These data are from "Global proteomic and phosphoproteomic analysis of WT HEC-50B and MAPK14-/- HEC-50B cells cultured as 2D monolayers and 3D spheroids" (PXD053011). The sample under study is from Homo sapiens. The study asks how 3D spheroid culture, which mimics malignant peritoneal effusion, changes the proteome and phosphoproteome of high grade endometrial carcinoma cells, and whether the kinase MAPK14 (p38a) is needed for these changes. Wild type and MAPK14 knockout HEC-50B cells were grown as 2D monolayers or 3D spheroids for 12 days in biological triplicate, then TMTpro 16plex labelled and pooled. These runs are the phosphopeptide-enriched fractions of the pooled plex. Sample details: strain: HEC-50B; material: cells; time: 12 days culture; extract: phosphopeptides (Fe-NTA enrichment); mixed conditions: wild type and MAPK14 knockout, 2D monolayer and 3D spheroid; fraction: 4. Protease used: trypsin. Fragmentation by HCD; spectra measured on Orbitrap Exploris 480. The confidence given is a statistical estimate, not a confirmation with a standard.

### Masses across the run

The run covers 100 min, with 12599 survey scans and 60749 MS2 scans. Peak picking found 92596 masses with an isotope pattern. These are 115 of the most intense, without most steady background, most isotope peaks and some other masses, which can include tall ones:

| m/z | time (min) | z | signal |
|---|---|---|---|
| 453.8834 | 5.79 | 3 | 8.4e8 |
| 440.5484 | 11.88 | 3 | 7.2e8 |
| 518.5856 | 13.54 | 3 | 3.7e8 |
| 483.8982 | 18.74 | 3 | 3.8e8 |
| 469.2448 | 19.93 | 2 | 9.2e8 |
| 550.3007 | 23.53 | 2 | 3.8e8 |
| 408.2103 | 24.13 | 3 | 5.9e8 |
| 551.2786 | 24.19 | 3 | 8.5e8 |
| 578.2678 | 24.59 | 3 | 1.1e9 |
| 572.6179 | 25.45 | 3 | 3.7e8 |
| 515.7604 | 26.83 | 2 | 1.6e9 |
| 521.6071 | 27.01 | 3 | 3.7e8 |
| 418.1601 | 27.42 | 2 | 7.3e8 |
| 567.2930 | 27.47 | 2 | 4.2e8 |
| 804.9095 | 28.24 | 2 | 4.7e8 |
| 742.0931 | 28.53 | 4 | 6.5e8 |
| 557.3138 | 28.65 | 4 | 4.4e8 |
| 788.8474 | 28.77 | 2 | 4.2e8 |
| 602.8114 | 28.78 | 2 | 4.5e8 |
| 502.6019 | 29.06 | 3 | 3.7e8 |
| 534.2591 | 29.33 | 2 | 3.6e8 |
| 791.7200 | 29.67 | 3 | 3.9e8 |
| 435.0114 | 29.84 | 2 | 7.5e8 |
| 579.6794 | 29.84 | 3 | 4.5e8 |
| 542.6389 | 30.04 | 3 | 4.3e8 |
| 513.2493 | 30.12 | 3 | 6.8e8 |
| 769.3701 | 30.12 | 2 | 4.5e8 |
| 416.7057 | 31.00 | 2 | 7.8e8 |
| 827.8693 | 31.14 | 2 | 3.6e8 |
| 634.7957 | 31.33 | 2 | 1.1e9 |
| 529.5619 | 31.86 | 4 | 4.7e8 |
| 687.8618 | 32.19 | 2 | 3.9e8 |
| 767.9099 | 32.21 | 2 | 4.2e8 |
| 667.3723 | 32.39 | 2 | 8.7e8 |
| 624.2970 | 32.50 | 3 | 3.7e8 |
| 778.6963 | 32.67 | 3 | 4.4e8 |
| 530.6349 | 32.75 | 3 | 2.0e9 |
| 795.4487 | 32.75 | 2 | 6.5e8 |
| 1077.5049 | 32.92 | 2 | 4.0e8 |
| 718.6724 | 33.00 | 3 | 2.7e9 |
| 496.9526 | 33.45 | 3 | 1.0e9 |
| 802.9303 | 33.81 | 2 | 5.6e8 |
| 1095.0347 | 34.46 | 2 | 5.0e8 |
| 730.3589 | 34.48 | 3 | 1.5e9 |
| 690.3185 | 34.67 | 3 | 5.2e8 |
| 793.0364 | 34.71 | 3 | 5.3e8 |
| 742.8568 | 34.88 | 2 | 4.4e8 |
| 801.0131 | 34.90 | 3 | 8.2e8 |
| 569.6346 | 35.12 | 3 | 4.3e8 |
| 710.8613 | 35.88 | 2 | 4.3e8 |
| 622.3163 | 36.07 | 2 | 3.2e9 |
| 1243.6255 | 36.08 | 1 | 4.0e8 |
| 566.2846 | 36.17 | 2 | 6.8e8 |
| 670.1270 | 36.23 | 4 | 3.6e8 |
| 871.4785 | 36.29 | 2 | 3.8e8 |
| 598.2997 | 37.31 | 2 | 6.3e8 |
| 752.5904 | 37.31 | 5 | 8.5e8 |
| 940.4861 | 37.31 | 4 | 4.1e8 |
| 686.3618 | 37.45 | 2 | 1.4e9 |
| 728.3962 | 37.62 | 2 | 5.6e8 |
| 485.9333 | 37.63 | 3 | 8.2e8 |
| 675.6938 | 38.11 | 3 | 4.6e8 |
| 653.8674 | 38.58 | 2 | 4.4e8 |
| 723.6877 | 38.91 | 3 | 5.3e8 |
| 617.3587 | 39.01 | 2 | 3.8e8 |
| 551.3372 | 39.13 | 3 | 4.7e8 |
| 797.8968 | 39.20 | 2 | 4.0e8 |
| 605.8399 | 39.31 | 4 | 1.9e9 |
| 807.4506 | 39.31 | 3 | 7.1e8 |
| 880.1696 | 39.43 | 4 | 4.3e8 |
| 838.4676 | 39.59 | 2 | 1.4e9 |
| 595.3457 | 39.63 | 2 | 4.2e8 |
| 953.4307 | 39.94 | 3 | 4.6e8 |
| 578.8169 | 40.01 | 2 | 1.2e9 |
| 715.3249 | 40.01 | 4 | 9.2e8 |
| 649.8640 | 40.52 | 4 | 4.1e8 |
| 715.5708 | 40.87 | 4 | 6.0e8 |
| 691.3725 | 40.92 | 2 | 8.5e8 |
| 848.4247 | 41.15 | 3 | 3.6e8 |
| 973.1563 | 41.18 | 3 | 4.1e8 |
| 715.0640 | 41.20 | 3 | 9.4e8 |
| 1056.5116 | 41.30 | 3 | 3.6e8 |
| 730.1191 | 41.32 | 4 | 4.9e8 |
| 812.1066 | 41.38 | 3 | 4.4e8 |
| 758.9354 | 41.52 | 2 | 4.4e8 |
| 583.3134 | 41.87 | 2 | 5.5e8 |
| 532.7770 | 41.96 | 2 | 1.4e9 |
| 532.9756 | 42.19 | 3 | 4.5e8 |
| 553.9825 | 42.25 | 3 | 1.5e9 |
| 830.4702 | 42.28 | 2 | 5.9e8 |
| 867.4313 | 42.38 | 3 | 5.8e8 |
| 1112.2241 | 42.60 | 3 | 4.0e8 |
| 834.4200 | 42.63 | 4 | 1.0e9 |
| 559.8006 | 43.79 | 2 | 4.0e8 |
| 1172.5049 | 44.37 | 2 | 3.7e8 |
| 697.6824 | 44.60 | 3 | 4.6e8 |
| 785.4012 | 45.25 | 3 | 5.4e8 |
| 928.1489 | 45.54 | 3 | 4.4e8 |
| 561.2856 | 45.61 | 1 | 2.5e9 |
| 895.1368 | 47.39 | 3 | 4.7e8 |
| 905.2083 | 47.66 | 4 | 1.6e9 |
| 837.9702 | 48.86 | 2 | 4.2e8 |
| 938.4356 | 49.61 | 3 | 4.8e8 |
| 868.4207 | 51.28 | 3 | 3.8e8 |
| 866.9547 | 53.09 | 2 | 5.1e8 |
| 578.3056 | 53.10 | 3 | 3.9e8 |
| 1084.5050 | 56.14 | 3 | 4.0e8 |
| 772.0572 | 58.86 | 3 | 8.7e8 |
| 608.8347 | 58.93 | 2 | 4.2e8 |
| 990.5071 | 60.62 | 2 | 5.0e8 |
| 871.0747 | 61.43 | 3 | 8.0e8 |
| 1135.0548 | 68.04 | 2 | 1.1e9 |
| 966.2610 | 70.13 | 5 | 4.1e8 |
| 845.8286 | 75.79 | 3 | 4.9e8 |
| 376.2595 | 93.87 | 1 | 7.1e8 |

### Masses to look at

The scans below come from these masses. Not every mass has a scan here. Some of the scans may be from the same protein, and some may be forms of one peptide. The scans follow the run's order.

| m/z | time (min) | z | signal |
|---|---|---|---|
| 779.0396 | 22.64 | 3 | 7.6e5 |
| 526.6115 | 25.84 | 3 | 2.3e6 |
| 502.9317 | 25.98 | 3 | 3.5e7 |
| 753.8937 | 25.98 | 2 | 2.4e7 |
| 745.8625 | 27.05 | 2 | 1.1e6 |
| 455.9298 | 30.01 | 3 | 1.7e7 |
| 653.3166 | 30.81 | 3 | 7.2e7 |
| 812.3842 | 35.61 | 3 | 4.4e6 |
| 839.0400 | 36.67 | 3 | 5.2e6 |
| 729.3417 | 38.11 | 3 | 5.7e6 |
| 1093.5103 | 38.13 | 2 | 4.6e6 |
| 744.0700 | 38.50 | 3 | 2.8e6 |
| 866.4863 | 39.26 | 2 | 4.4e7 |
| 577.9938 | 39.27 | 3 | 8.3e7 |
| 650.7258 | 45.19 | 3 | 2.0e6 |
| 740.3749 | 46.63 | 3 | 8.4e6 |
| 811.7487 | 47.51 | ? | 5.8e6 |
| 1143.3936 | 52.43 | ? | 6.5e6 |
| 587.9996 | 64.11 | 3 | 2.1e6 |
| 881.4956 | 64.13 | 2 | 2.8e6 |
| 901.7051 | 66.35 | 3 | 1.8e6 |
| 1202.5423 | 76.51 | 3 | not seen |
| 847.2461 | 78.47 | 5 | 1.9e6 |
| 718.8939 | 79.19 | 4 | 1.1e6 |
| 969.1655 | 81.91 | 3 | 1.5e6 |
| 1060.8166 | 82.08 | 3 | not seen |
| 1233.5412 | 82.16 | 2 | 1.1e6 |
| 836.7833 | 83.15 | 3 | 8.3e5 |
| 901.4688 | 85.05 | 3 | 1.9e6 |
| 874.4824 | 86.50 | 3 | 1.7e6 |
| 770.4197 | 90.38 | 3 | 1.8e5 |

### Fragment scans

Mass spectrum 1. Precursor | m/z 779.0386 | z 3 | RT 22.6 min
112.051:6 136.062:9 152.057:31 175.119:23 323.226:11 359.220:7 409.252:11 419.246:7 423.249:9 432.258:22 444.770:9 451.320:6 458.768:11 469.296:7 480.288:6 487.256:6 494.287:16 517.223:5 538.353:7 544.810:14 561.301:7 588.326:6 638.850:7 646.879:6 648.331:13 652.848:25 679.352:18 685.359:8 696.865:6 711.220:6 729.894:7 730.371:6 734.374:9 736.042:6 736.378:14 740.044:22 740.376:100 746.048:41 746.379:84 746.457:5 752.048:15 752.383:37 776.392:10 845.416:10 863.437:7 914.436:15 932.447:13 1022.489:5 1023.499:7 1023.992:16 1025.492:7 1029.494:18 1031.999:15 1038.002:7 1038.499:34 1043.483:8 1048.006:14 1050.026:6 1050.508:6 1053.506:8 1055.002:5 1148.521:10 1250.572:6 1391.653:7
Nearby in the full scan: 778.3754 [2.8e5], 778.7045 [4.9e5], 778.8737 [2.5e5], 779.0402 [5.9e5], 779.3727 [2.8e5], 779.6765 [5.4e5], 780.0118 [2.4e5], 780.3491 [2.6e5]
Candidates: {"(tmtpro)-RQQQAATSESS(ph)QSEASVR at M+1": "tentative, 55%", "(tmtpro)-RQQQAATSES(ph)SQSEASVR at M+1": "tentative, 45%"}
From: E3 ubiquitin-protein ligase HUWE1 (HUWE1, Q7Z6Z7)
Annotated peaks for the leading candidate:
175.119	y1
359.220	b3++
423.249	b4++
432.258	y4
458.768	b5++
494.287	b6++
544.810	b7++
561.301	y5
588.326	b8++
648.331	y6
652.848	b9++
746.048	precursor-H3PO4+++
746.379	precursor-H3PO4+++ isotope
776.392	y7
845.416	y8-H3PO4
932.447	y9-H3PO4
1148.521	y11-H3PO4
1391.653	y14-H3PO4

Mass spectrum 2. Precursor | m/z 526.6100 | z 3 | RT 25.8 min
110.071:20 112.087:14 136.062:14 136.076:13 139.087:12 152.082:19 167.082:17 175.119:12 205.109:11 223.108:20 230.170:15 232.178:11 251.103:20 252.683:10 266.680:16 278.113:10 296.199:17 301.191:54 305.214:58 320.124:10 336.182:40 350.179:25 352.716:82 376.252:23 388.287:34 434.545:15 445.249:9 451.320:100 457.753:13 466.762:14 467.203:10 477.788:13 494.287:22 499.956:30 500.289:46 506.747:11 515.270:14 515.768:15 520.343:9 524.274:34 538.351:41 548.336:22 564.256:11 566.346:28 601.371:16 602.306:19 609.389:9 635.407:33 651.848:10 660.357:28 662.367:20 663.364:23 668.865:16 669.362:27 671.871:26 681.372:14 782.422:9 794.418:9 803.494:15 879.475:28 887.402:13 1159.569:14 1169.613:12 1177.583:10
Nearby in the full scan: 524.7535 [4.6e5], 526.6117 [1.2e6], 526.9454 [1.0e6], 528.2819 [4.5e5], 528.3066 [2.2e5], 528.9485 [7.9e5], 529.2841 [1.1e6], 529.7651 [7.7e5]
Candidates: {"(tmtpro)-ARS(ph)PTDDK(tmtpro)": "firm, 99%"}
From: Serine/threonine-protein kinase PRP4 homolog (PRP4K, Q13523)
Annotated peaks:
112.087	imm(R-NH3)
266.680	b2++
301.191	b3-H3PO4++
305.214	cleaved tag
350.179	b3++
376.252	b1
451.320	y1
457.753	b6-H3PO4++
506.747	b6++
515.270	b7-H3PO4++
515.768	b7-H3PO4++ isotope
548.336	y2-H2O
564.256	b7++
566.346	y2
601.371	b3-H3PO4
663.364	y3-H2O
681.372	y3
782.422	y4
879.475	y5

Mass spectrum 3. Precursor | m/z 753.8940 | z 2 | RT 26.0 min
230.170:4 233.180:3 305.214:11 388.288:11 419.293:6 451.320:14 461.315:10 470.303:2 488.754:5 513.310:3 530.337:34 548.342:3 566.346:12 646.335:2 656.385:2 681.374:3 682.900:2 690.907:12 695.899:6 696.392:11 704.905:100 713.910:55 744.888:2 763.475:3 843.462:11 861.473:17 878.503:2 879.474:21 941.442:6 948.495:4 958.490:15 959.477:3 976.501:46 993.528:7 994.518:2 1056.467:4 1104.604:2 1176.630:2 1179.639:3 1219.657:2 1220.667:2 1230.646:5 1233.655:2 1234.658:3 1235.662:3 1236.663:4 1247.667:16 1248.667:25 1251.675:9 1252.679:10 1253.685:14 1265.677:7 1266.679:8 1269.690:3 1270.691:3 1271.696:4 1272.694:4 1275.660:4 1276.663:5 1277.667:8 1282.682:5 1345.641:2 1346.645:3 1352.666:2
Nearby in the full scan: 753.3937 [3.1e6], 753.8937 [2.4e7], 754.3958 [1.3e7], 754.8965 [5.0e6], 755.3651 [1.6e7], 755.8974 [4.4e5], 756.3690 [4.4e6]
Against scan 2, this peptide measures about 71.03 Da lighter. Shared peaks include that scan's y1, y2, y3 and y5.
Candidates: {"(tmtpro)-RS(ph)PTDDK(tmtpro)": "firm, 99%"}
From: Serine/threonine-protein kinase PRP4 homolog (PRP4K, Q13523)
Annotated peaks:
305.214	cleaved tag
451.320	y1
461.315	b1
530.337	b2-H3PO4
566.346	y2
681.374	y3
704.905	precursor-H3PO4++
744.888	precursor-H2O++
843.462	b5-H3PO4
879.474	y5
941.442	b5
948.495	y6-H3PO4
958.490	b6-H3PO4
1056.467	b6

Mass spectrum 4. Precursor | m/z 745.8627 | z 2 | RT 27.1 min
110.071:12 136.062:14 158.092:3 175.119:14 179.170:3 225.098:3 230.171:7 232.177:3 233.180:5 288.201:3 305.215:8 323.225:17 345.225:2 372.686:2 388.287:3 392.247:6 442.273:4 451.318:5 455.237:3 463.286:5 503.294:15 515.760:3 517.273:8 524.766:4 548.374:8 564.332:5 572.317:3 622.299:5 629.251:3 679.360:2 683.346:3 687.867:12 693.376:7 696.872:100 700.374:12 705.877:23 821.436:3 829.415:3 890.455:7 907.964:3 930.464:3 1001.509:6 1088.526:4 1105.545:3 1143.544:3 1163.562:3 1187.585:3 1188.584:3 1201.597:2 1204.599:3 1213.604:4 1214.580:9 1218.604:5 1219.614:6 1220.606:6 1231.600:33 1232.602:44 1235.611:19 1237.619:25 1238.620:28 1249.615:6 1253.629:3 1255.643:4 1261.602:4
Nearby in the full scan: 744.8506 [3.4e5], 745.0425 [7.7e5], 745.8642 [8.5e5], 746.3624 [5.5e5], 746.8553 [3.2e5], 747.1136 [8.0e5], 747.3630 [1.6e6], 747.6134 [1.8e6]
Candidates: {"(tmtpro)-SATEQS(ph)GTGIR": "firm, 98%"}
From: Apoptosis-inducing factor 1, mitochondrial (AIFM1, O95831)
Annotated peaks:
158.092	y1-NH3
175.119	y1
288.201	y2
305.215	cleaved tag
345.225	y3
392.247	b1
463.286	b2
503.294	y5
564.332	b3
572.317	y6-H3PO4
693.376	b4
696.872	precursor-H3PO4++
700.374	y7-H3PO4
821.436	b5
829.415	y8-H3PO4
890.455	b6-H3PO4
930.464	y9-H3PO4
1001.509	y10-H3PO4
1105.545	b9-H3PO4

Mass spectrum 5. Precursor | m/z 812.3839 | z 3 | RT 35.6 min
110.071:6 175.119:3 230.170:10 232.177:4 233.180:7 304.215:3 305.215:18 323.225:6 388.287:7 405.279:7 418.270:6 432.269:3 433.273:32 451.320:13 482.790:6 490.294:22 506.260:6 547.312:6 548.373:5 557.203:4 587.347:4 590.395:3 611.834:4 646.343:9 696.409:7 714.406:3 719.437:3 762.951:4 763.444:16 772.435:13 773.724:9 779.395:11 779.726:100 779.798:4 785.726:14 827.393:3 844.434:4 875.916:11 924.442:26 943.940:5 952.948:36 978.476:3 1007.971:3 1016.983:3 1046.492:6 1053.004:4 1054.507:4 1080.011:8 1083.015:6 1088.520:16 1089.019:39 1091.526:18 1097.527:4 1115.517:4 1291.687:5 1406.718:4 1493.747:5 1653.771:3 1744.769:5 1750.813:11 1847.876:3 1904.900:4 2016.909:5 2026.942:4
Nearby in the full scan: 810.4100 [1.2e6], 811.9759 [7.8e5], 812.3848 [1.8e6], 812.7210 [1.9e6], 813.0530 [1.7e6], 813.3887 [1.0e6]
Candidates: {"(tmtpro)-QGPPC(cam)SDS(ph)EEEVERK(tmtpro)": "firm, 99%"}
From: Ribosomal RNA-processing protein 8 (RRP8, O43159)
Annotated peaks:
304.215	y2++
305.215	cleaved tag
405.279	a1
418.270	y4++
433.273	b1
451.320	y1
482.790	y5++
490.294	b2
547.312	y6++
557.203	PPC(cam)SD internal
587.347	b3
590.395	y2-NH3
611.834	y7++
646.343	y8-H3PO4++
719.437	y3-NH3
779.726	precursor-H3PO4+++
844.434	b5
875.916	y12-H3PO4++
924.442	y13-H3PO4++
952.948	y14-H3PO4++
1046.492	b7
1115.517	b8-H3PO4
1291.687	y8-H3PO4
1406.718	y9-H3PO4
1493.747	y10-H3PO4
1653.771	y11-H3PO4
1750.813	y12-H3PO4
1847.876	y13-H3PO4
1904.900	y14-H3PO4

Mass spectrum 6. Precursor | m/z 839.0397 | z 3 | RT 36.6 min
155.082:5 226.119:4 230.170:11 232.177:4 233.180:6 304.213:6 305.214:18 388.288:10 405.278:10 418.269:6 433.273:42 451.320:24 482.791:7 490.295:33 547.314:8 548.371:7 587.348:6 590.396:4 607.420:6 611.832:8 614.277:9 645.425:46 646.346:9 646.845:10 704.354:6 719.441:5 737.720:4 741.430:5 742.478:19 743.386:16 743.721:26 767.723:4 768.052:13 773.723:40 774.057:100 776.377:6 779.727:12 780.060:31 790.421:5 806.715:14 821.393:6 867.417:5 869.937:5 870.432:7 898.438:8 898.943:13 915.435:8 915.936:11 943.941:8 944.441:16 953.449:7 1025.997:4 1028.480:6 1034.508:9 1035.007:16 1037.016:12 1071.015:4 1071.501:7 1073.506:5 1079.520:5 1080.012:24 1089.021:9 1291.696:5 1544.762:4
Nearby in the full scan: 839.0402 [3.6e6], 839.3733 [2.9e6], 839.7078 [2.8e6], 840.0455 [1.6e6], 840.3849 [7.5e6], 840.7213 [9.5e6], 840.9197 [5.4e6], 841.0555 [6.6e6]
Against scan 5, the neutral mass is about 79.97 Da heavier. Shared peaks include scan 5's b2, b3, y1, y2++, y4++, y5++, y6++ and y7++.
Candidates: {"(tmtpro)-QGPPC(cam)S(ph)DS(ph)EEEVERK(tmtpro)": "firm, 99%"}
From: Ribosomal RNA-processing protein 8 (RRP8, O43159)
Annotated peaks:
304.213	y2++
305.214	cleaved tag
405.278	a1
418.269	y4++
433.273	b1
451.320	y1
482.791	y5++
490.295	b2
547.314	y6++
587.348	b3
590.396	y2-NH3
607.420	y2
611.832	y7++
646.346	y8-H3PO4++
646.845	y8-H3PO4++ isotope
719.441	y3-NH3
1028.480	b7-H3PO4

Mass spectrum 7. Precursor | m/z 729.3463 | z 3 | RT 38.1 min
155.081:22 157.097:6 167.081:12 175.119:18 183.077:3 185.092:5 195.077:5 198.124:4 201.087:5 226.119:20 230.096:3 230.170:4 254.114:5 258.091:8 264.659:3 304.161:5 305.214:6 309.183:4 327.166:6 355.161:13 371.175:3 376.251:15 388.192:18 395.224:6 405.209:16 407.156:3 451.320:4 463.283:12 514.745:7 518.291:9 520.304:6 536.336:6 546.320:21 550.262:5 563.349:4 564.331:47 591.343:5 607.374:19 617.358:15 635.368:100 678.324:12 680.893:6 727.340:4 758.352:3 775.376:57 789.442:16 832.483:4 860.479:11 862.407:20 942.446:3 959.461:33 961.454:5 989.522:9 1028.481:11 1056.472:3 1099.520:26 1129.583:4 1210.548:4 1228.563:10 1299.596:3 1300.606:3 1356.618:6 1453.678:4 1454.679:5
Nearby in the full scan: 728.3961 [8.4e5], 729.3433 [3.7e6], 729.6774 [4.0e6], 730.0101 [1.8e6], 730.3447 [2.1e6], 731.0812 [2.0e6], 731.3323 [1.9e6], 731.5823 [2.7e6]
Candidates: {"(tmtpro)-ASTAPGAEAS(ph)PSPC(cam)ITER": "good, 90%"}
From: ADP-ribosylation factor-like protein 6-interacting protein 4 (ARL6IP4, Q66PJ3)
Annotated peaks:
155.081	PG internal
157.097	PS-CO internal
167.081	PS-H2O internal
175.119	y1
183.077	AE-H2O internal
185.092	PS internal
201.087	AE internal
226.119	APG internal
230.096	PC(cam)-CO internal
258.091	PC(cam) internal
304.161	y2
305.214	cleaved tag
327.166	TAPG internal
355.161	PGAE internal
371.175	PC(cam)I internal
376.251	b1
388.192	y6++
405.209	y3
463.283	b2
514.745	y9-H3PO4++
518.291	y4
536.336	a3
546.320	b3-H2O
550.262	y10-H3PO4++
564.331	b3
607.374	a4
617.358	b4-H2O
635.368	b4
678.324	y5
727.340	y14-H3PO4++
758.352	y6-NH3
775.376	y6
789.442	b6
832.483	a7
860.479	b7
862.407	y7
959.461	y8
989.522	b8
1028.481	y9-H3PO4
1099.520	y10-H3PO4
1129.583	b10-H3PO4
1228.563	y11-H3PO4
1299.596	y12-H3PO4
1300.606	y12-H3PO4 isotope
1356.618	y13-H3PO4
1453.678	y14-H3PO4
1454.679	y14-H3PO4 isotope

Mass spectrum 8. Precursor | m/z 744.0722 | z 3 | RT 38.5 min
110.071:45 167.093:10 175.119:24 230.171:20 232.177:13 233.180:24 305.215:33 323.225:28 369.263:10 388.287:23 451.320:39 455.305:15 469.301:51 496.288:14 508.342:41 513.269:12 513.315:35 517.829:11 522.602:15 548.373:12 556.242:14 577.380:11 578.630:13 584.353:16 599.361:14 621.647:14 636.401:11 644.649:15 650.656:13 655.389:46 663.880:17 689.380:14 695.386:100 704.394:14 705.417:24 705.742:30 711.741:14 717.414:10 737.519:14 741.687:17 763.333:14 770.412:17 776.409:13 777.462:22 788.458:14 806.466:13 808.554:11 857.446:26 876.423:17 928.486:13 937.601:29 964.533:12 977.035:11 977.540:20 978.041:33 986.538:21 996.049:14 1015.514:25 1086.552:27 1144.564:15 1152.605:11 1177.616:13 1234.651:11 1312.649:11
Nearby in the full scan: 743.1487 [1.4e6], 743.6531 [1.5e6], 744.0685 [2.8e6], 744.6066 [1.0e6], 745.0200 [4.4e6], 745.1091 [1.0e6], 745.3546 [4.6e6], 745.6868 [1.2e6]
Candidates: {"(tmtpro)-K(tmtpro)AEPYETS(ph)QGK(tmtpro)": "good, 90%", "(tmtpro)-K(tmtpro)AEPYET(ph)SQGK(tmtpro)": "speculative, 5%"}
From: Serine/threonine-protein kinase tousled-like 2 (TLK2, Q86UE8)
Annotated peaks for the leading candidate:
305.215	cleaved tag
369.263	b1++
451.320	y1
469.301	b3++
508.342	y2
517.829	b4++
599.361	b5++
636.401	y3
663.880	b6++
705.417	y4-H3PO4
737.519	b1
806.466	y5-H3PO4
808.554	b2
937.601	b3

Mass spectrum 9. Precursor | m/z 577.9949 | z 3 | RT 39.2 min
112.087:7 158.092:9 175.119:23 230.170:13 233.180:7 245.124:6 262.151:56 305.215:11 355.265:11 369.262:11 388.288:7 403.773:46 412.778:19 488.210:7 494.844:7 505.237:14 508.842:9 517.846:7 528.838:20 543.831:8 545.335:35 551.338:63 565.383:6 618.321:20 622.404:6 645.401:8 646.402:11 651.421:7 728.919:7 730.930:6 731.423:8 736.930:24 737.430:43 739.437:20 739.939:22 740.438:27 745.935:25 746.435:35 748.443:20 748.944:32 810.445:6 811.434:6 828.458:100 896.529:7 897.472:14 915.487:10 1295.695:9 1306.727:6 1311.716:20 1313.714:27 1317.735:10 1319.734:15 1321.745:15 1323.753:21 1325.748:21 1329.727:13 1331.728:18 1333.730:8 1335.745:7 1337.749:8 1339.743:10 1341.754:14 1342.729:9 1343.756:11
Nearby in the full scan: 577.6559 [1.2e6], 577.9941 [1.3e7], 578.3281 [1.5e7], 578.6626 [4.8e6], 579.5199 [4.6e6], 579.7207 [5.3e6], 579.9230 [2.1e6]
Candidates: {"(tmtpro)-K(tmtpro)S(ph)PIINESR": "firm, 99%"}
From: Serine/threonine-protein kinase PRP4 homolog (PRP4K, Q13523)
Annotated peaks:
112.087	imm(R-NH3)
158.092	y1-NH3
175.119	y1
245.124	y2-NH3
262.151	y2
305.215	cleaved tag
369.262	b1++
403.773	b2-H3PO4++
488.210	y4-NH3
505.237	y4
508.842	b4-H3PO4++
545.335	precursor-H3PO4+++
565.383	b5-H3PO4++
618.321	y5
622.404	b6-H3PO4++
810.445	y7-H2O
811.434	y7-NH3
828.458	y7
897.472	y8-H3PO4

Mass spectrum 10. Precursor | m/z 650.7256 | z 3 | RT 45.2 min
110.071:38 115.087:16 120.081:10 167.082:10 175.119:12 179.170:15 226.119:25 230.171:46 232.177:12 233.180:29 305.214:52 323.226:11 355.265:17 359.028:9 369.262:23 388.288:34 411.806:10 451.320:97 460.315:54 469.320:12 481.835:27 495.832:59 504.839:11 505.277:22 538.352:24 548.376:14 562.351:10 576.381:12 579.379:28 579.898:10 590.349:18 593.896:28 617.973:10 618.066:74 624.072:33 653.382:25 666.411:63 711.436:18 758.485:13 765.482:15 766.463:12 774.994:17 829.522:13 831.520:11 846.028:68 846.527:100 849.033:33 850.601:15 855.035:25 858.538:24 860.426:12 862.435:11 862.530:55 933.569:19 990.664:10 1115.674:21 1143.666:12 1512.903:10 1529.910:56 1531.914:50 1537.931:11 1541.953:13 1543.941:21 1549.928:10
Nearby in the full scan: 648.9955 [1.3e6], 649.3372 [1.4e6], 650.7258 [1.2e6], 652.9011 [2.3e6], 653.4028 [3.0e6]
Candidates: {"(tmtpro)-K(tmtpro)LS(ph)APVSQK(tmtpro)": "firm, 99%"}
From: MyoD family inhibitor domain-containing protein (MDFIC, Q9P1T7)
Annotated peaks:
305.214	cleaved tag
369.262	b1++
451.320	y1
460.315	b3-H3PO4++
495.832	b4-H3PO4++
562.351	y2-NH3
579.379	y2
593.896	b6-H3PO4++
618.066	precursor-H3PO4+++
666.411	y3
765.482	y4
850.601	b2
862.530	y5
933.569	y6
990.664	b4-H3PO4
1115.674	y8-H3PO4

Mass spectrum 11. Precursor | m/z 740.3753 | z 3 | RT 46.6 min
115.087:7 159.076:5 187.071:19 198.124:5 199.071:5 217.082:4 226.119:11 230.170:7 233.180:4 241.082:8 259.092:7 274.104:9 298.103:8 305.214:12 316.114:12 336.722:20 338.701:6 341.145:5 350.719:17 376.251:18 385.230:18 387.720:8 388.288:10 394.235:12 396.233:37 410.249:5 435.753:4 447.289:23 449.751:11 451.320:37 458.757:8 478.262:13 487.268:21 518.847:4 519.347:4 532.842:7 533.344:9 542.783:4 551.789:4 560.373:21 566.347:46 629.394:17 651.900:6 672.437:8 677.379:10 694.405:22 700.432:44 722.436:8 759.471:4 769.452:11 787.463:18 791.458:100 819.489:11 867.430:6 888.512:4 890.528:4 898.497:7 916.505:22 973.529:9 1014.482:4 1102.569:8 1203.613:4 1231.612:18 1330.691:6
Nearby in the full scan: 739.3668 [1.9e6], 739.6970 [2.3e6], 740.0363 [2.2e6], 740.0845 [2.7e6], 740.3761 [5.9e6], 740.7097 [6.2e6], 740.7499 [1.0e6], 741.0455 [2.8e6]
Candidates: {"(tmtpro)-AALS(ph)ASEGEEVPQDK(tmtpro)": "firm, 99%"}
From: Apoptosis-inducing factor 1, mitochondrial (AIFM1, O95831)
Annotated peaks:
159.076	AS internal
187.071	EG internal
198.124	PQ-CO internal
199.071	SE-H2O internal
217.082	SE internal
226.119	PQ internal
241.082	EE-H2O internal
259.092	EE internal
274.104	SEG internal
298.103	EGE-H2O internal
305.214	cleaved tag
316.114	EGE internal
338.701	y3-H2O++
341.145	PQD internal
376.251	b1
387.720	y4-NH3++
396.233	y4++
447.289	b2
451.320	y1
560.373	b3
566.347	y2
629.394	b4-H3PO4
677.379	y3-NH3
694.405	y3
700.432	b5-H3PO4
787.463	b6-H3PO4
791.458	y4
867.430	b6-H2O
890.528	y5
916.505	b7-H3PO4
973.529	b8-H3PO4
1014.482	b7
1102.569	b9-H3PO4
1231.612	b10-H3PO4
1330.691	b11-H3PO4

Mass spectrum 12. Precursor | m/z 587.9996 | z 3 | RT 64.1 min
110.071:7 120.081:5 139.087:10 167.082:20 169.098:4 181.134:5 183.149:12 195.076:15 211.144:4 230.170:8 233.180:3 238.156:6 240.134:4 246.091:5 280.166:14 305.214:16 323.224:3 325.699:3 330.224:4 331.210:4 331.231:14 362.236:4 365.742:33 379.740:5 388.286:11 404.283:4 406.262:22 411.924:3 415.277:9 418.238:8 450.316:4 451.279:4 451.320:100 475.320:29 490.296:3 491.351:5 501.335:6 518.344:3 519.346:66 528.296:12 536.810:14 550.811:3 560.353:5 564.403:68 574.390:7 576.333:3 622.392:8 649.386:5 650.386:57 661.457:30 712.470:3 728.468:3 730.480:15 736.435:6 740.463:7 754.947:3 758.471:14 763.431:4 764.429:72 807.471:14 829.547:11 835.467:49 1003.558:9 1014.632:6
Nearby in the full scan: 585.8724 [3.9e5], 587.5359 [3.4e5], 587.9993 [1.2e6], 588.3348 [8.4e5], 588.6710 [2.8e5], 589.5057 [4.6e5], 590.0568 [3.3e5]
Candidates: {"(tmtpro)-TLMNAVS(ph)PLK(tmtpro)": "firm, 99%"}
From: WASH complex subunit 5 (WASHC5, Q12768)
Annotated peaks:
183.149	PL-CO internal
211.144	PL internal
246.091	MN internal
305.214	cleaved tag
331.231	y3++
365.742	y4-H3PO4++
406.262	b1
415.277	y5-H3PO4++
451.320	y1
491.351	a2
501.335	b2-H2O
519.346	b2
564.403	y2
622.392	a3
650.386	b3
661.457	y3
730.480	y4-H3PO4
736.435	a4
764.429	b4
807.471	a5
829.547	y5-H3PO4
835.467	b5
1003.558	b7-H3PO4
1014.632	y7-H3PO4

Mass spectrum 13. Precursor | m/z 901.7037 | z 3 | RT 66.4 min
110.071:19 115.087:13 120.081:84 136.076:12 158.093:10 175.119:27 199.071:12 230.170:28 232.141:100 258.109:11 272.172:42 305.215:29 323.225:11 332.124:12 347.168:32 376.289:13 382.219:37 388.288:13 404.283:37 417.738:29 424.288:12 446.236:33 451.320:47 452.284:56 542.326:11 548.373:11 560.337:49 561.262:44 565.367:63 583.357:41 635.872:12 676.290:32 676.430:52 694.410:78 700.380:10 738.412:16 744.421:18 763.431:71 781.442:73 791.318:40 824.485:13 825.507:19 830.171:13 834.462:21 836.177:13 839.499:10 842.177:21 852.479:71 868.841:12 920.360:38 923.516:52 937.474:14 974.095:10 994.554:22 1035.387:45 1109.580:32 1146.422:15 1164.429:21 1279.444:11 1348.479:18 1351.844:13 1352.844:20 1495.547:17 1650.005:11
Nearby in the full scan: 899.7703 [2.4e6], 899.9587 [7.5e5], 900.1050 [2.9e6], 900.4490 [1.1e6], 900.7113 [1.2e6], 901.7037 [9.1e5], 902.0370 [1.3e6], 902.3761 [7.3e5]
Candidates: no reliable match

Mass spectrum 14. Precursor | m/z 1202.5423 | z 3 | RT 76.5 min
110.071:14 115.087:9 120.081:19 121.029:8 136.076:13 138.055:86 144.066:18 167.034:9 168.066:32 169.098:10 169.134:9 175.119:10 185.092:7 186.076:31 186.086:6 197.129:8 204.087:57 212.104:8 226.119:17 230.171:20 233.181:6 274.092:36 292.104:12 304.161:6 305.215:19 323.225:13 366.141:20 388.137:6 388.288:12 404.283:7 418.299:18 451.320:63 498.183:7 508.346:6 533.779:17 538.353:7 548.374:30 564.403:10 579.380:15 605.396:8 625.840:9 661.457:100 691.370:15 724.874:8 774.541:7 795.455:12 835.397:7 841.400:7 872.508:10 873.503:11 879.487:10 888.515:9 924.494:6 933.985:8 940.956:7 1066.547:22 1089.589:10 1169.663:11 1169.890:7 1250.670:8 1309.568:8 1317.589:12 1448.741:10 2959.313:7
Candidates: {"(tmtpro)-RDDFLDLAES(ph)PNAS(ph)DTEC(cam)SDEIPLK(tmtpro)": "speculative, 35%", "(tmtpro)-RDDFLDLAES(ph)PNASDTEC(cam)S(ph)DEIPLK(tmtpro)": "speculative, 35%", "(tmtpro)-RDDFLDLAES(ph)PNASDT(ph)EC(cam)SDEIPLK(tmtpro)": "speculative, 20%"}
From: GRAM domain-containing protein 4 (GRAMD4, Q6IC98)
Annotated peaks for the leading candidate:
120.081	imm(F)
305.215	cleaved tag
451.320	y1
533.779	b6++
564.403	y2
625.840	b8++
661.457	y3
691.370	b3
724.874	b10-H3PO4++
774.541	y4
1066.547	b6
1169.890	precursor-H3PO4+++
1250.670	b8
1448.741	b10-H3PO4

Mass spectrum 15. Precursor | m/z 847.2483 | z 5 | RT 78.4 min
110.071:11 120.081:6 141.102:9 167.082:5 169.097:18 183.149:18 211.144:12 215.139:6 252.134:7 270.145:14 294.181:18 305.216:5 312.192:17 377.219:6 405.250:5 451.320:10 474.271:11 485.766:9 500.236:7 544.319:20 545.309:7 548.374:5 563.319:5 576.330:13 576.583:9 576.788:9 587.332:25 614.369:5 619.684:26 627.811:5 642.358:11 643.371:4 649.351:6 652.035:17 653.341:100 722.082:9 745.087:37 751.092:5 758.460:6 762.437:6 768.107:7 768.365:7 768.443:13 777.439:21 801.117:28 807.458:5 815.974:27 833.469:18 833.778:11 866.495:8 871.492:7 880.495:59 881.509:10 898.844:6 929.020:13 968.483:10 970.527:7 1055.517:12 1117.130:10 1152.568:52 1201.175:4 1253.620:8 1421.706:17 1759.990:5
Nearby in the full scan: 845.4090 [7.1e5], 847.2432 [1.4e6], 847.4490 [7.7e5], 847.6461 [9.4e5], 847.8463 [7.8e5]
Candidates: {"(tmtpro)-ESQLAHIK(tmtpro)DEPPPLS(ph)PAPLTPATPSSLDPFFSR at M+1": "good, 95%"}
From: E3 ubiquitin-protein ligase HUWE1 (HUWE1, Q7Z6Z7)
Annotated peaks:
110.071	imm(H)
120.081	imm(F)
141.102	PA-CO internal
169.097	PA internal
183.149	PL-CO internal
211.144	PL internal
215.139	LT internal
252.134	TPA-H2O internal
270.145	TPA internal
294.181	PLT-H2O internal
305.216	cleaved tag
312.192	PLT internal
405.250	PPPL internal
485.766	b6++
500.236	PSSLD internal
544.319	b9+++
576.788	y10++
587.332	b10+++
619.684	b11+++
649.351	b3
652.035	b12+++
653.341	y5
722.082	b14+++
758.460	b8++
762.437	b4
768.365	y6
807.458	b9-NH3++
815.974	b9++
833.469	b5
833.778	b17+++
871.492	b10-H2O++
880.495	b10++
929.020	b11++
968.483	y8
970.527	b6
1055.517	y9
1117.130	b15-H3PO4++
1152.568	y10
1201.175	b17-H3PO4++
1253.620	y11
1421.706	y13
1759.990	b10

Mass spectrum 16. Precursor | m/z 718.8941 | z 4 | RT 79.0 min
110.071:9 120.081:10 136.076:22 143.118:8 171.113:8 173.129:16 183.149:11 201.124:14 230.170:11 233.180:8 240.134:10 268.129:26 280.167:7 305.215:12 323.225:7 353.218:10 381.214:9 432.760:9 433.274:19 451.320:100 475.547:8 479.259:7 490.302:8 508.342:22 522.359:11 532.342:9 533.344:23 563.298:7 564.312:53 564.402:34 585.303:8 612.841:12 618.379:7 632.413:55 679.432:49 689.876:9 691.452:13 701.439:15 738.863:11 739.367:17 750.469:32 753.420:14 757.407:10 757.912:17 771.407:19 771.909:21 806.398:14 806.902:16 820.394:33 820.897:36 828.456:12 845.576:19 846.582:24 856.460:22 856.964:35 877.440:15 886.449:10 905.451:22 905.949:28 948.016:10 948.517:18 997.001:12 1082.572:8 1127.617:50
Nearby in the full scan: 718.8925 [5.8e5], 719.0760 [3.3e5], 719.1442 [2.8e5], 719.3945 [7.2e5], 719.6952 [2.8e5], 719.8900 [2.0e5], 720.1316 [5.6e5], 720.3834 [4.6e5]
Candidates: {"(tmtpro)-YREPPPT(ph)PPGYLGISLADLK(tmtpro)": "firm, 99%"}
From: Rap guanine nucleotide exchange factor 6 (RAPGEF6, Q8TEU7)
Annotated peaks:
136.076	imm(Y)
143.118	LG-CO internal
171.113	LG internal
173.129	IS-CO internal
201.124	IS internal
305.215	cleaved tag
451.320	y1
532.342	y7++
564.312	b7-H3PO4++
564.402	y2
585.303	PPGYLG internal
612.841	b8-H3PO4++
679.432	y3
689.876	b10-H3PO4++
738.863	b10++
739.367	b10++ isotope
750.469	y4
753.420	b3
771.407	b11-H3PO4++
771.909	b11-H3PO4++ isotope
820.394	b11++
820.897	b11++ isotope
856.460	b13-H3PO4++
856.964	b13-H3PO4++ isotope
905.451	b13++
905.949	b13++ isotope
997.001	b15-NH3++
1127.617	b7-H3PO4

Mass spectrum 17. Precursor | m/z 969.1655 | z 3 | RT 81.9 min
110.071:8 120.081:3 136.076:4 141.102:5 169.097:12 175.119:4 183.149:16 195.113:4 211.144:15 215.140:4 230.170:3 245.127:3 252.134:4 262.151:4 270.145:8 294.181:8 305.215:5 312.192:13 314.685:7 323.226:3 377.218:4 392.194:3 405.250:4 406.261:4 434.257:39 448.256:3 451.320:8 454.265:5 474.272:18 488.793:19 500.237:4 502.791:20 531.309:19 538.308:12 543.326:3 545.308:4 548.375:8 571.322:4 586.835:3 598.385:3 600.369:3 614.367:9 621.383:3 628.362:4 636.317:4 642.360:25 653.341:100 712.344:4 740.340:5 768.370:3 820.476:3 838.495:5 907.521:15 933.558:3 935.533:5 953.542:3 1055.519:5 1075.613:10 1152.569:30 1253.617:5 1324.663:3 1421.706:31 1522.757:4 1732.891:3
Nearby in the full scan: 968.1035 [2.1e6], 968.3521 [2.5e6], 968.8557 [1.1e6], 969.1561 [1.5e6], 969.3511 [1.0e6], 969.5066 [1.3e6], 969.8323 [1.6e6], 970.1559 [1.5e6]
Candidates: {"(tmtpro)-EPPPLS(ph)PAPLTPATPSSLDPFFSR": "firm, 99%"}
From: E3 ubiquitin-protein ligase HUWE1 (HUWE1, Q7Z6Z7)
Annotated peaks:
120.081	imm(F)
141.102	PA-CO internal
169.097	PA internal
175.119	y1
183.149	PL-CO internal
195.113	PP internal
211.144	PL internal
215.140	LT internal
245.127	y2-NH3
252.134	TPA-H2O internal
262.151	y2
270.145	TPA internal
294.181	PLT-H2O internal
305.215	cleaved tag
312.192	PLT internal
392.194	y3-NH3
405.250	PPPL internal
406.261	a1
434.257	b1
500.237	PSSLD internal
531.309	b2
600.369	a3
628.362	b3
636.317	y5-NH3
653.341	y5
768.370	y6
838.495	b5
907.521	b6-H3PO4
1055.519	y9
1075.613	b8-H3PO4
1152.569	y10
1253.617	y11
1324.663	y12
1421.706	y13
1522.757	y14
1732.891	y16

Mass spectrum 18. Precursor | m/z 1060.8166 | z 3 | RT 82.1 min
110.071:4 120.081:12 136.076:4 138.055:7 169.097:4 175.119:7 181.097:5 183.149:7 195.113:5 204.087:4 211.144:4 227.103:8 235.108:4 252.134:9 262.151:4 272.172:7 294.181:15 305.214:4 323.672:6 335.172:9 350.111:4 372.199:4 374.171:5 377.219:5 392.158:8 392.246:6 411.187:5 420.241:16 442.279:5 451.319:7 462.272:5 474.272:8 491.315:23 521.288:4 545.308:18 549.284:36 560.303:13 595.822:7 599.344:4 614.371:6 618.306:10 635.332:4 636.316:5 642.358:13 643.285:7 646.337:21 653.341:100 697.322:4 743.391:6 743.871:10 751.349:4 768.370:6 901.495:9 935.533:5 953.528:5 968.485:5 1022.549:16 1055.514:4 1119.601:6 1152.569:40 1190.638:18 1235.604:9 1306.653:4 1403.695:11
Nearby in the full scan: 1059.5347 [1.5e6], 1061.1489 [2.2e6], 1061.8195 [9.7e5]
Relative to scan 17, the neutral mass is about 274.95 Da heavier. Recurring here: scan 17's y1, y2, y5, y6, y9 and y10.
Candidates: {"(tmtpro)-DEPPPLS(ph)PAPLT(ph)PAT(ph)PSSLDPFFSR": "firm, 98%"}
From: E3 ubiquitin-protein ligase HUWE1 (HUWE1, Q7Z6Z7)
Annotated peaks:
120.081	imm(F)
169.097	PA internal
175.119	y1
183.149	PL-CO internal
195.113	PP internal
211.144	PL internal
227.103	EP internal
235.108	FS internal
262.151	y2
305.214	cleaved tag
350.111	T(ph)PA internal
392.158	PLT(ph) internal
392.246	a1
420.241	b1
521.288	a2
549.284	b2
618.306	y11-H3PO4++
635.332	y5-H2O
636.316	y5-NH3
643.285	PPLS(ph)PA internal
646.337	b3
653.341	y5
743.391	b4
768.370	y6
953.528	b6
968.485	y8
1022.549	b7-H3PO4
1055.514	y9
1119.601	b8-H3PO4
1152.569	y10
1190.638	b9-H3PO4
1235.604	y11-H3PO4
1306.653	y12-H3PO4
1403.695	y13-H3PO4

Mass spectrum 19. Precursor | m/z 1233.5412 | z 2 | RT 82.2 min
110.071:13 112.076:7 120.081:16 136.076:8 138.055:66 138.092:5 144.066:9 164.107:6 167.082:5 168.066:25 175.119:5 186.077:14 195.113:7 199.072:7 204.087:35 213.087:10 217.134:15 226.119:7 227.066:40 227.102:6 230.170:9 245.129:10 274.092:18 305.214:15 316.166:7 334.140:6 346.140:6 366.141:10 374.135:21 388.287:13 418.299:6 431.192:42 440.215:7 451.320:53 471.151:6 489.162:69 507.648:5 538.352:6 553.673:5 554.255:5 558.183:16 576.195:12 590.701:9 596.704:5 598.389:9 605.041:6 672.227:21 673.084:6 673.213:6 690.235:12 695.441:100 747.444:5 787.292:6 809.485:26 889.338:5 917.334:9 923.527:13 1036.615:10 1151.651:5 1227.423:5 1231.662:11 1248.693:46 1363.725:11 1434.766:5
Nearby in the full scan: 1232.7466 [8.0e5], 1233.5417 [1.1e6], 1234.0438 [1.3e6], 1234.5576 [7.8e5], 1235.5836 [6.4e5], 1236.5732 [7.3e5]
Candidates: {"(ac)-S(ph)DFDSNPFADPDLNNPFK(tmtpro)": "firm, 99%"}
From: Secretory carrier-associated membrane protein 1 (SCAMP1, O15126)
Annotated peaks:
120.081	imm(F)
213.087	DP internal
217.134	PF-CO internal
227.066	b2-H3PO4
245.129	PF internal
305.214	cleaved tag
316.166	PFA internal
334.140	FAD internal
374.135	b3-H3PO4
431.192	PFAD internal
440.215	PDLN internal
451.320	y1
489.162	b4-H3PO4
554.255	PDLNN internal
576.195	b5-H3PO4
598.389	y2
690.235	b6-H3PO4
695.441	y3
787.292	b7-H3PO4
809.485	y4
923.527	y5
1036.615	y6
1151.651	y7
1231.662	y8-NH3
1248.693	y8
1363.725	y9
1434.766	y10

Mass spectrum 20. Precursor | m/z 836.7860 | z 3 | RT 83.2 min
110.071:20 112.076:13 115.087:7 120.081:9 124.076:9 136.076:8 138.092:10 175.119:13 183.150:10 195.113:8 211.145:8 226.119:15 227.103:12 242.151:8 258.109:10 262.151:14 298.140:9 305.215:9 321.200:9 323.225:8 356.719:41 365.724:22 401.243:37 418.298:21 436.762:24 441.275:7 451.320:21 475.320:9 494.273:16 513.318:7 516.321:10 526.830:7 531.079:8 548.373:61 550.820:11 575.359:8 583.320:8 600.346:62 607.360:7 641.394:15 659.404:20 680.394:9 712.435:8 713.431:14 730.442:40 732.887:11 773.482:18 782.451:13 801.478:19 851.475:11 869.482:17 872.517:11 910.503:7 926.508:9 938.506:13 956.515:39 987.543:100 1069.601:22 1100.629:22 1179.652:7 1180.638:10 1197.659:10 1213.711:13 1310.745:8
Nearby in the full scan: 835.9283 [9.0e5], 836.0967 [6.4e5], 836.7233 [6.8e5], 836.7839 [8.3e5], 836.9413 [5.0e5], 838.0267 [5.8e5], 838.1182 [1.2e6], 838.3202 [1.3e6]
Candidates: {"(tmtpro)-LGPSAAADILQLSSS(ph)LPLQSR": "good, 90%", "(tmtpro)-LGPSAAADILQLSS(ph)SLPLQSR": "speculative, 5%"}
From: E3 ubiquitin-protein ligase HUWE1 (HUWE1, Q7Z6Z7)
Annotated peaks for the leading candidate:
175.119	y1
183.150	LP-CO internal
211.145	LP internal
242.151	LQ internal
258.109	AAD internal
262.151	y2
305.215	cleaved tag
418.298	b1
475.320	b2
583.320	y5-NH3
600.346	y5
641.394	b4-H2O
659.404	b4
712.435	b5-H2O
713.431	y6
730.442	b5
773.482	a6
782.451	y7-H3PO4
801.478	b6
869.482	y8-H3PO4
872.517	b7
956.515	y9-H3PO4
987.543	b8
1069.601	y10-H3PO4
1100.629	b9
1197.659	y11-H3PO4
1213.711	b10
1310.745	y12-H3PO4

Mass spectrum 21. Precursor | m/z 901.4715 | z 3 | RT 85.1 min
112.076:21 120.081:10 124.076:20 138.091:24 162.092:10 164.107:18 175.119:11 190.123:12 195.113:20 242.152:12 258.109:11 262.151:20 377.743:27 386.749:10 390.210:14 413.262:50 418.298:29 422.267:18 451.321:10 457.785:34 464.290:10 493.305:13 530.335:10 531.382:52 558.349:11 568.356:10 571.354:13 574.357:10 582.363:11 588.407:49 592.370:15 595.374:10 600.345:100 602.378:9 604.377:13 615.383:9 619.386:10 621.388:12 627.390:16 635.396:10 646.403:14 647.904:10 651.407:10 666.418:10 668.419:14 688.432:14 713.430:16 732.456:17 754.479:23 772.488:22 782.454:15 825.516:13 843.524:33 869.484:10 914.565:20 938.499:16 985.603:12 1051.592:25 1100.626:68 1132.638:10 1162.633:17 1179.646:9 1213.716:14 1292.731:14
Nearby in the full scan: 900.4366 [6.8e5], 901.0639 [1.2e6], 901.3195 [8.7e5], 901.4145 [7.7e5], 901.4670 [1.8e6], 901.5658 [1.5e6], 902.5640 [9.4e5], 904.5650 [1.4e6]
Candidates: {"(tmtpro)-LLGPSAAADILQLS(ph)SS(ph)LPLQSR at M+1": "good, 85%", "(tmtpro)-LLGPSAAADILQLS(ph)S(ph)SLPLQSR at M+1": "speculative, 10%"}
From: E3 ubiquitin-protein ligase HUWE1 (HUWE1, Q7Z6Z7)
Annotated peaks for the leading candidate:
175.119	y1
242.152	LQ internal
258.109	AAD internal
262.151	y2
390.210	y3
418.298	b1
531.382	b2
588.407	b3
600.345	y5
713.430	y6
754.479	b5-H2O
772.488	b5
782.454	y7-H3PO4
825.516	b6-H2O
843.524	b6
869.484	y8-H3PO4
914.565	b7
985.603	b8
1100.626	b9
1213.716	b10

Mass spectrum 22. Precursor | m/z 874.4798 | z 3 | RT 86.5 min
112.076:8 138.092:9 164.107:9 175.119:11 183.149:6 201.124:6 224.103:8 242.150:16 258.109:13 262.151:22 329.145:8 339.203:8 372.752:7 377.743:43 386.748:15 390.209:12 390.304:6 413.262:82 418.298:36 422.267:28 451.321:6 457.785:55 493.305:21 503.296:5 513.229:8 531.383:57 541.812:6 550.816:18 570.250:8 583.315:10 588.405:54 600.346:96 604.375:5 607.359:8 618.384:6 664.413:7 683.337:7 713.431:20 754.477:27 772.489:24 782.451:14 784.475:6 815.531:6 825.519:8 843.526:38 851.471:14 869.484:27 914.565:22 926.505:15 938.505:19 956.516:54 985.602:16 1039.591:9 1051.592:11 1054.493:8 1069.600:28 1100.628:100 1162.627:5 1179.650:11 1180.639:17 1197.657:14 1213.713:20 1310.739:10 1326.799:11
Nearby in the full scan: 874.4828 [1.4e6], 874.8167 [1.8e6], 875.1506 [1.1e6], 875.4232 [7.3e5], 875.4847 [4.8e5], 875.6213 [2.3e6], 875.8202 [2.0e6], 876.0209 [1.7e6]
Relative to scan 20, this peptide measures about 113.08 Da heavier. Shared peaks include scan 20's b1, y1, y2, y5 and y6. Shifted by that mass: that scan's b2 to 588.405 (b3 here), b4 to 772.489 (b5 here), b5 to 843.526 (b6 here), b6 to 914.565 (b7 here), b7 to 985.602 (b8 here).
Candidates: {"(tmtpro)-LLGPSAAADILQLSSS(ph)LPLQSR": "good, 95%"}
From: E3 ubiquitin-protein ligase HUWE1 (HUWE1, Q7Z6Z7)
Annotated peaks:
175.119	y1
201.124	LS internal
242.150	LQ internal
258.109	AAD internal
262.151	y2
329.145	AAAD internal
339.203	PLQ internal
390.209	y3
390.304	a1
418.298	b1
503.296	y4
513.229	PSAAAD internal
531.383	b2
583.315	y5-NH3
588.405	b3
600.346	y5
713.431	y6
754.477	b5-H2O
772.489	b5
782.451	y7-H3PO4
815.531	a6
825.519	b6-H2O
843.526	b6
869.484	y8-H3PO4
914.565	b7
956.516	y9-H3PO4
985.602	b8
1054.493	y9
1069.600	y10-H3PO4
1100.628	b9
1197.657	y11-H3PO4
1213.713	b10
1310.739	y12-H3PO4
1326.799	b11

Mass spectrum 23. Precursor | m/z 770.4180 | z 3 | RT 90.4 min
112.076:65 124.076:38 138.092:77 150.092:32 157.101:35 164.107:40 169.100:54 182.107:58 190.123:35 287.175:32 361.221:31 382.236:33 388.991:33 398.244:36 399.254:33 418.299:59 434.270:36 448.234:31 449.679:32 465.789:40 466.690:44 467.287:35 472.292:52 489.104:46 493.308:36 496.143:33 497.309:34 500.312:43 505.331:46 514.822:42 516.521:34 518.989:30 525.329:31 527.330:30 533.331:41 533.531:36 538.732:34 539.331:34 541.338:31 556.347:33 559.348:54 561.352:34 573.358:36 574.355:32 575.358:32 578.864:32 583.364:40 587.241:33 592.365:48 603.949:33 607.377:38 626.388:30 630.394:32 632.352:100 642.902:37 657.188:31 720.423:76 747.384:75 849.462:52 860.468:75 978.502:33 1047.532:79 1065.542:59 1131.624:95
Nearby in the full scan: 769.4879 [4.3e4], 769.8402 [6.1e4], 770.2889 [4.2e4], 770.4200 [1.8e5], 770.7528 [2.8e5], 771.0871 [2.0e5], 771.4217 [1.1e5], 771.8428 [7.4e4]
Candidates: {"(tmtpro)-LSSQEESIGTLLDAIIC(cam)R": "firm, 99%"}
From: EKC/KEOPS complex subunit TPRKB (TPRKB, Q9Y3C4)
Annotated peaks:
418.299	b1
448.234	y3
505.331	b2
574.355	b3-H2O
592.365	b3
632.352	y5
720.423	b4
747.384	y6
849.462	b5
860.468	y7
978.502	b6
1047.532	b7-H2O
1065.542	b7
1131.624	y10

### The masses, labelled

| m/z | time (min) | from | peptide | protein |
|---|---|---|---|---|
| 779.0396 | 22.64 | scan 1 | (tmtpro)-RQQQAATSESS(ph)QSEASVR at M+1 (site uncertain) | HUWE1 |
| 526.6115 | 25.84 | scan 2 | (tmtpro)-ARS(ph)PTDDK(tmtpro) | PRP4K |
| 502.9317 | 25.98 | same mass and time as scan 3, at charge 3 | (tmtpro)-RS(ph)PTDDK(tmtpro) | PRP4K |
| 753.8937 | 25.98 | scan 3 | (tmtpro)-RS(ph)PTDDK(tmtpro) | PRP4K |
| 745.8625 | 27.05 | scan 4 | (tmtpro)-SATEQS(ph)GTGIR | AIFM1 |
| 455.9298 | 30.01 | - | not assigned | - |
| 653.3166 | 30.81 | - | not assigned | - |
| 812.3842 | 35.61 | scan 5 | (tmtpro)-QGPPC(cam)SDS(ph)EEEVERK(tmtpro) | RRP8 |
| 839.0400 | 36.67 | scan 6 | (tmtpro)-QGPPC(cam)S(ph)DS(ph)EEEVERK(tmtpro) | RRP8 |
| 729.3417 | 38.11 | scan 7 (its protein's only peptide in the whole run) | (tmtpro)-ASTAPGAEAS(ph)PSPC(cam)ITER | ARL6IP4 (rests on one peptide) |
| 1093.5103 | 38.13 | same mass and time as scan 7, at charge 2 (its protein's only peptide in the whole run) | (tmtpro)-ASTAPGAEAS(ph)PSPC(cam)ITER | ARL6IP4 (rests on one peptide) |
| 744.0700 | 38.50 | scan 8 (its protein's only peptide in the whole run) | (tmtpro)-K(tmtpro)AEPYETS(ph)QGK(tmtpro) (site uncertain) | TLK2 (rests on one peptide) |
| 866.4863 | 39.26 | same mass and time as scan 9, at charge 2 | (tmtpro)-K(tmtpro)S(ph)PIINESR | PRP4K |
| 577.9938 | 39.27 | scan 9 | (tmtpro)-K(tmtpro)S(ph)PIINESR | PRP4K |
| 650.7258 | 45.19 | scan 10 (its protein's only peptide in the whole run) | (tmtpro)-K(tmtpro)LS(ph)APVSQK(tmtpro) | MDFIC (rests on one peptide) |
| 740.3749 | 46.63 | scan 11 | (tmtpro)-AALS(ph)ASEGEEVPQDK(tmtpro) | AIFM1 |
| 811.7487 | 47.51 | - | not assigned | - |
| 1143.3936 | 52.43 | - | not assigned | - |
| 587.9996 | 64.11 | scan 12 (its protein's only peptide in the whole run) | (tmtpro)-TLMNAVS(ph)PLK(tmtpro) | WASHC5 (rests on one peptide) |
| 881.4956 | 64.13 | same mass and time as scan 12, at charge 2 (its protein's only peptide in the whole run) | (tmtpro)-TLMNAVS(ph)PLK(tmtpro) | WASHC5 (rests on one peptide) |
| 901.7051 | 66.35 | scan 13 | not assigned | - |
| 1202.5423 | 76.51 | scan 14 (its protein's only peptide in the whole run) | (tmtpro)-RDDFLDLAES(ph)PNAS(ph)DTEC(cam)SDEIPLK(tmtpro) (site uncertain) | GRAMD4 (rests on one peptide) |
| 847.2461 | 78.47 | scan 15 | (tmtpro)-ESQLAHIK(tmtpro)DEPPPLS(ph)PAPLTPATPSSLDPFFSR at M+1 | HUWE1 |
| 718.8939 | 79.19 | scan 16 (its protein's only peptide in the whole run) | (tmtpro)-YREPPPT(ph)PPGYLGISLADLK(tmtpro) | RAPGEF6 (rests on one peptide) |
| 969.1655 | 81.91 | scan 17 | (tmtpro)-EPPPLS(ph)PAPLTPATPSSLDPFFSR | HUWE1 |
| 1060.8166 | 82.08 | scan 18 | (tmtpro)-DEPPPLS(ph)PAPLT(ph)PAT(ph)PSSLDPFFSR | HUWE1 |
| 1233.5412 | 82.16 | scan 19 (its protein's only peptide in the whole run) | (ac)-S(ph)DFDSNPFADPDLNNPFK(tmtpro) | SCAMP1 (rests on one peptide) |
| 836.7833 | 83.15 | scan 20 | (tmtpro)-LGPSAAADILQLSSS(ph)LPLQSR (site uncertain) | HUWE1 |
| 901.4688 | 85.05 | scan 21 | (tmtpro)-LLGPSAAADILQLS(ph)SS(ph)LPLQSR at M+1 (site uncertain) | HUWE1 |
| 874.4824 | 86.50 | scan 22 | (tmtpro)-LLGPSAAADILQLSSS(ph)LPLQSR | HUWE1 |
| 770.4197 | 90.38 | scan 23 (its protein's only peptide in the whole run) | (tmtpro)-LSSQEESIGTLLDAIIC(cam)R | TPRKB (rests on one peptide) |

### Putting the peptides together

- Scans 1, 15, 17, 18, 20, 21 and 22: 6 peptides of E3 ubiquitin-protein ligase HUWE1 (HUWE1, Q7Z6Z7). These scans cover residues 2580-2601, 3787-3804 and 3905-3937 of its 4374 residues.
- Scans 2, 3 and 9: 3 peptides of Serine/threonine-protein kinase PRP4 homolog (PRP4K, Q13523). These scans cover residues 255-262 and 276-284 of its 1007 residues.
- Scans 4 and 11: 2 peptides of Apoptosis-inducing factor 1, mitochondrial (AIFM1, O95831). These scans cover residues 113-127 and 519-529 of its 613 residues.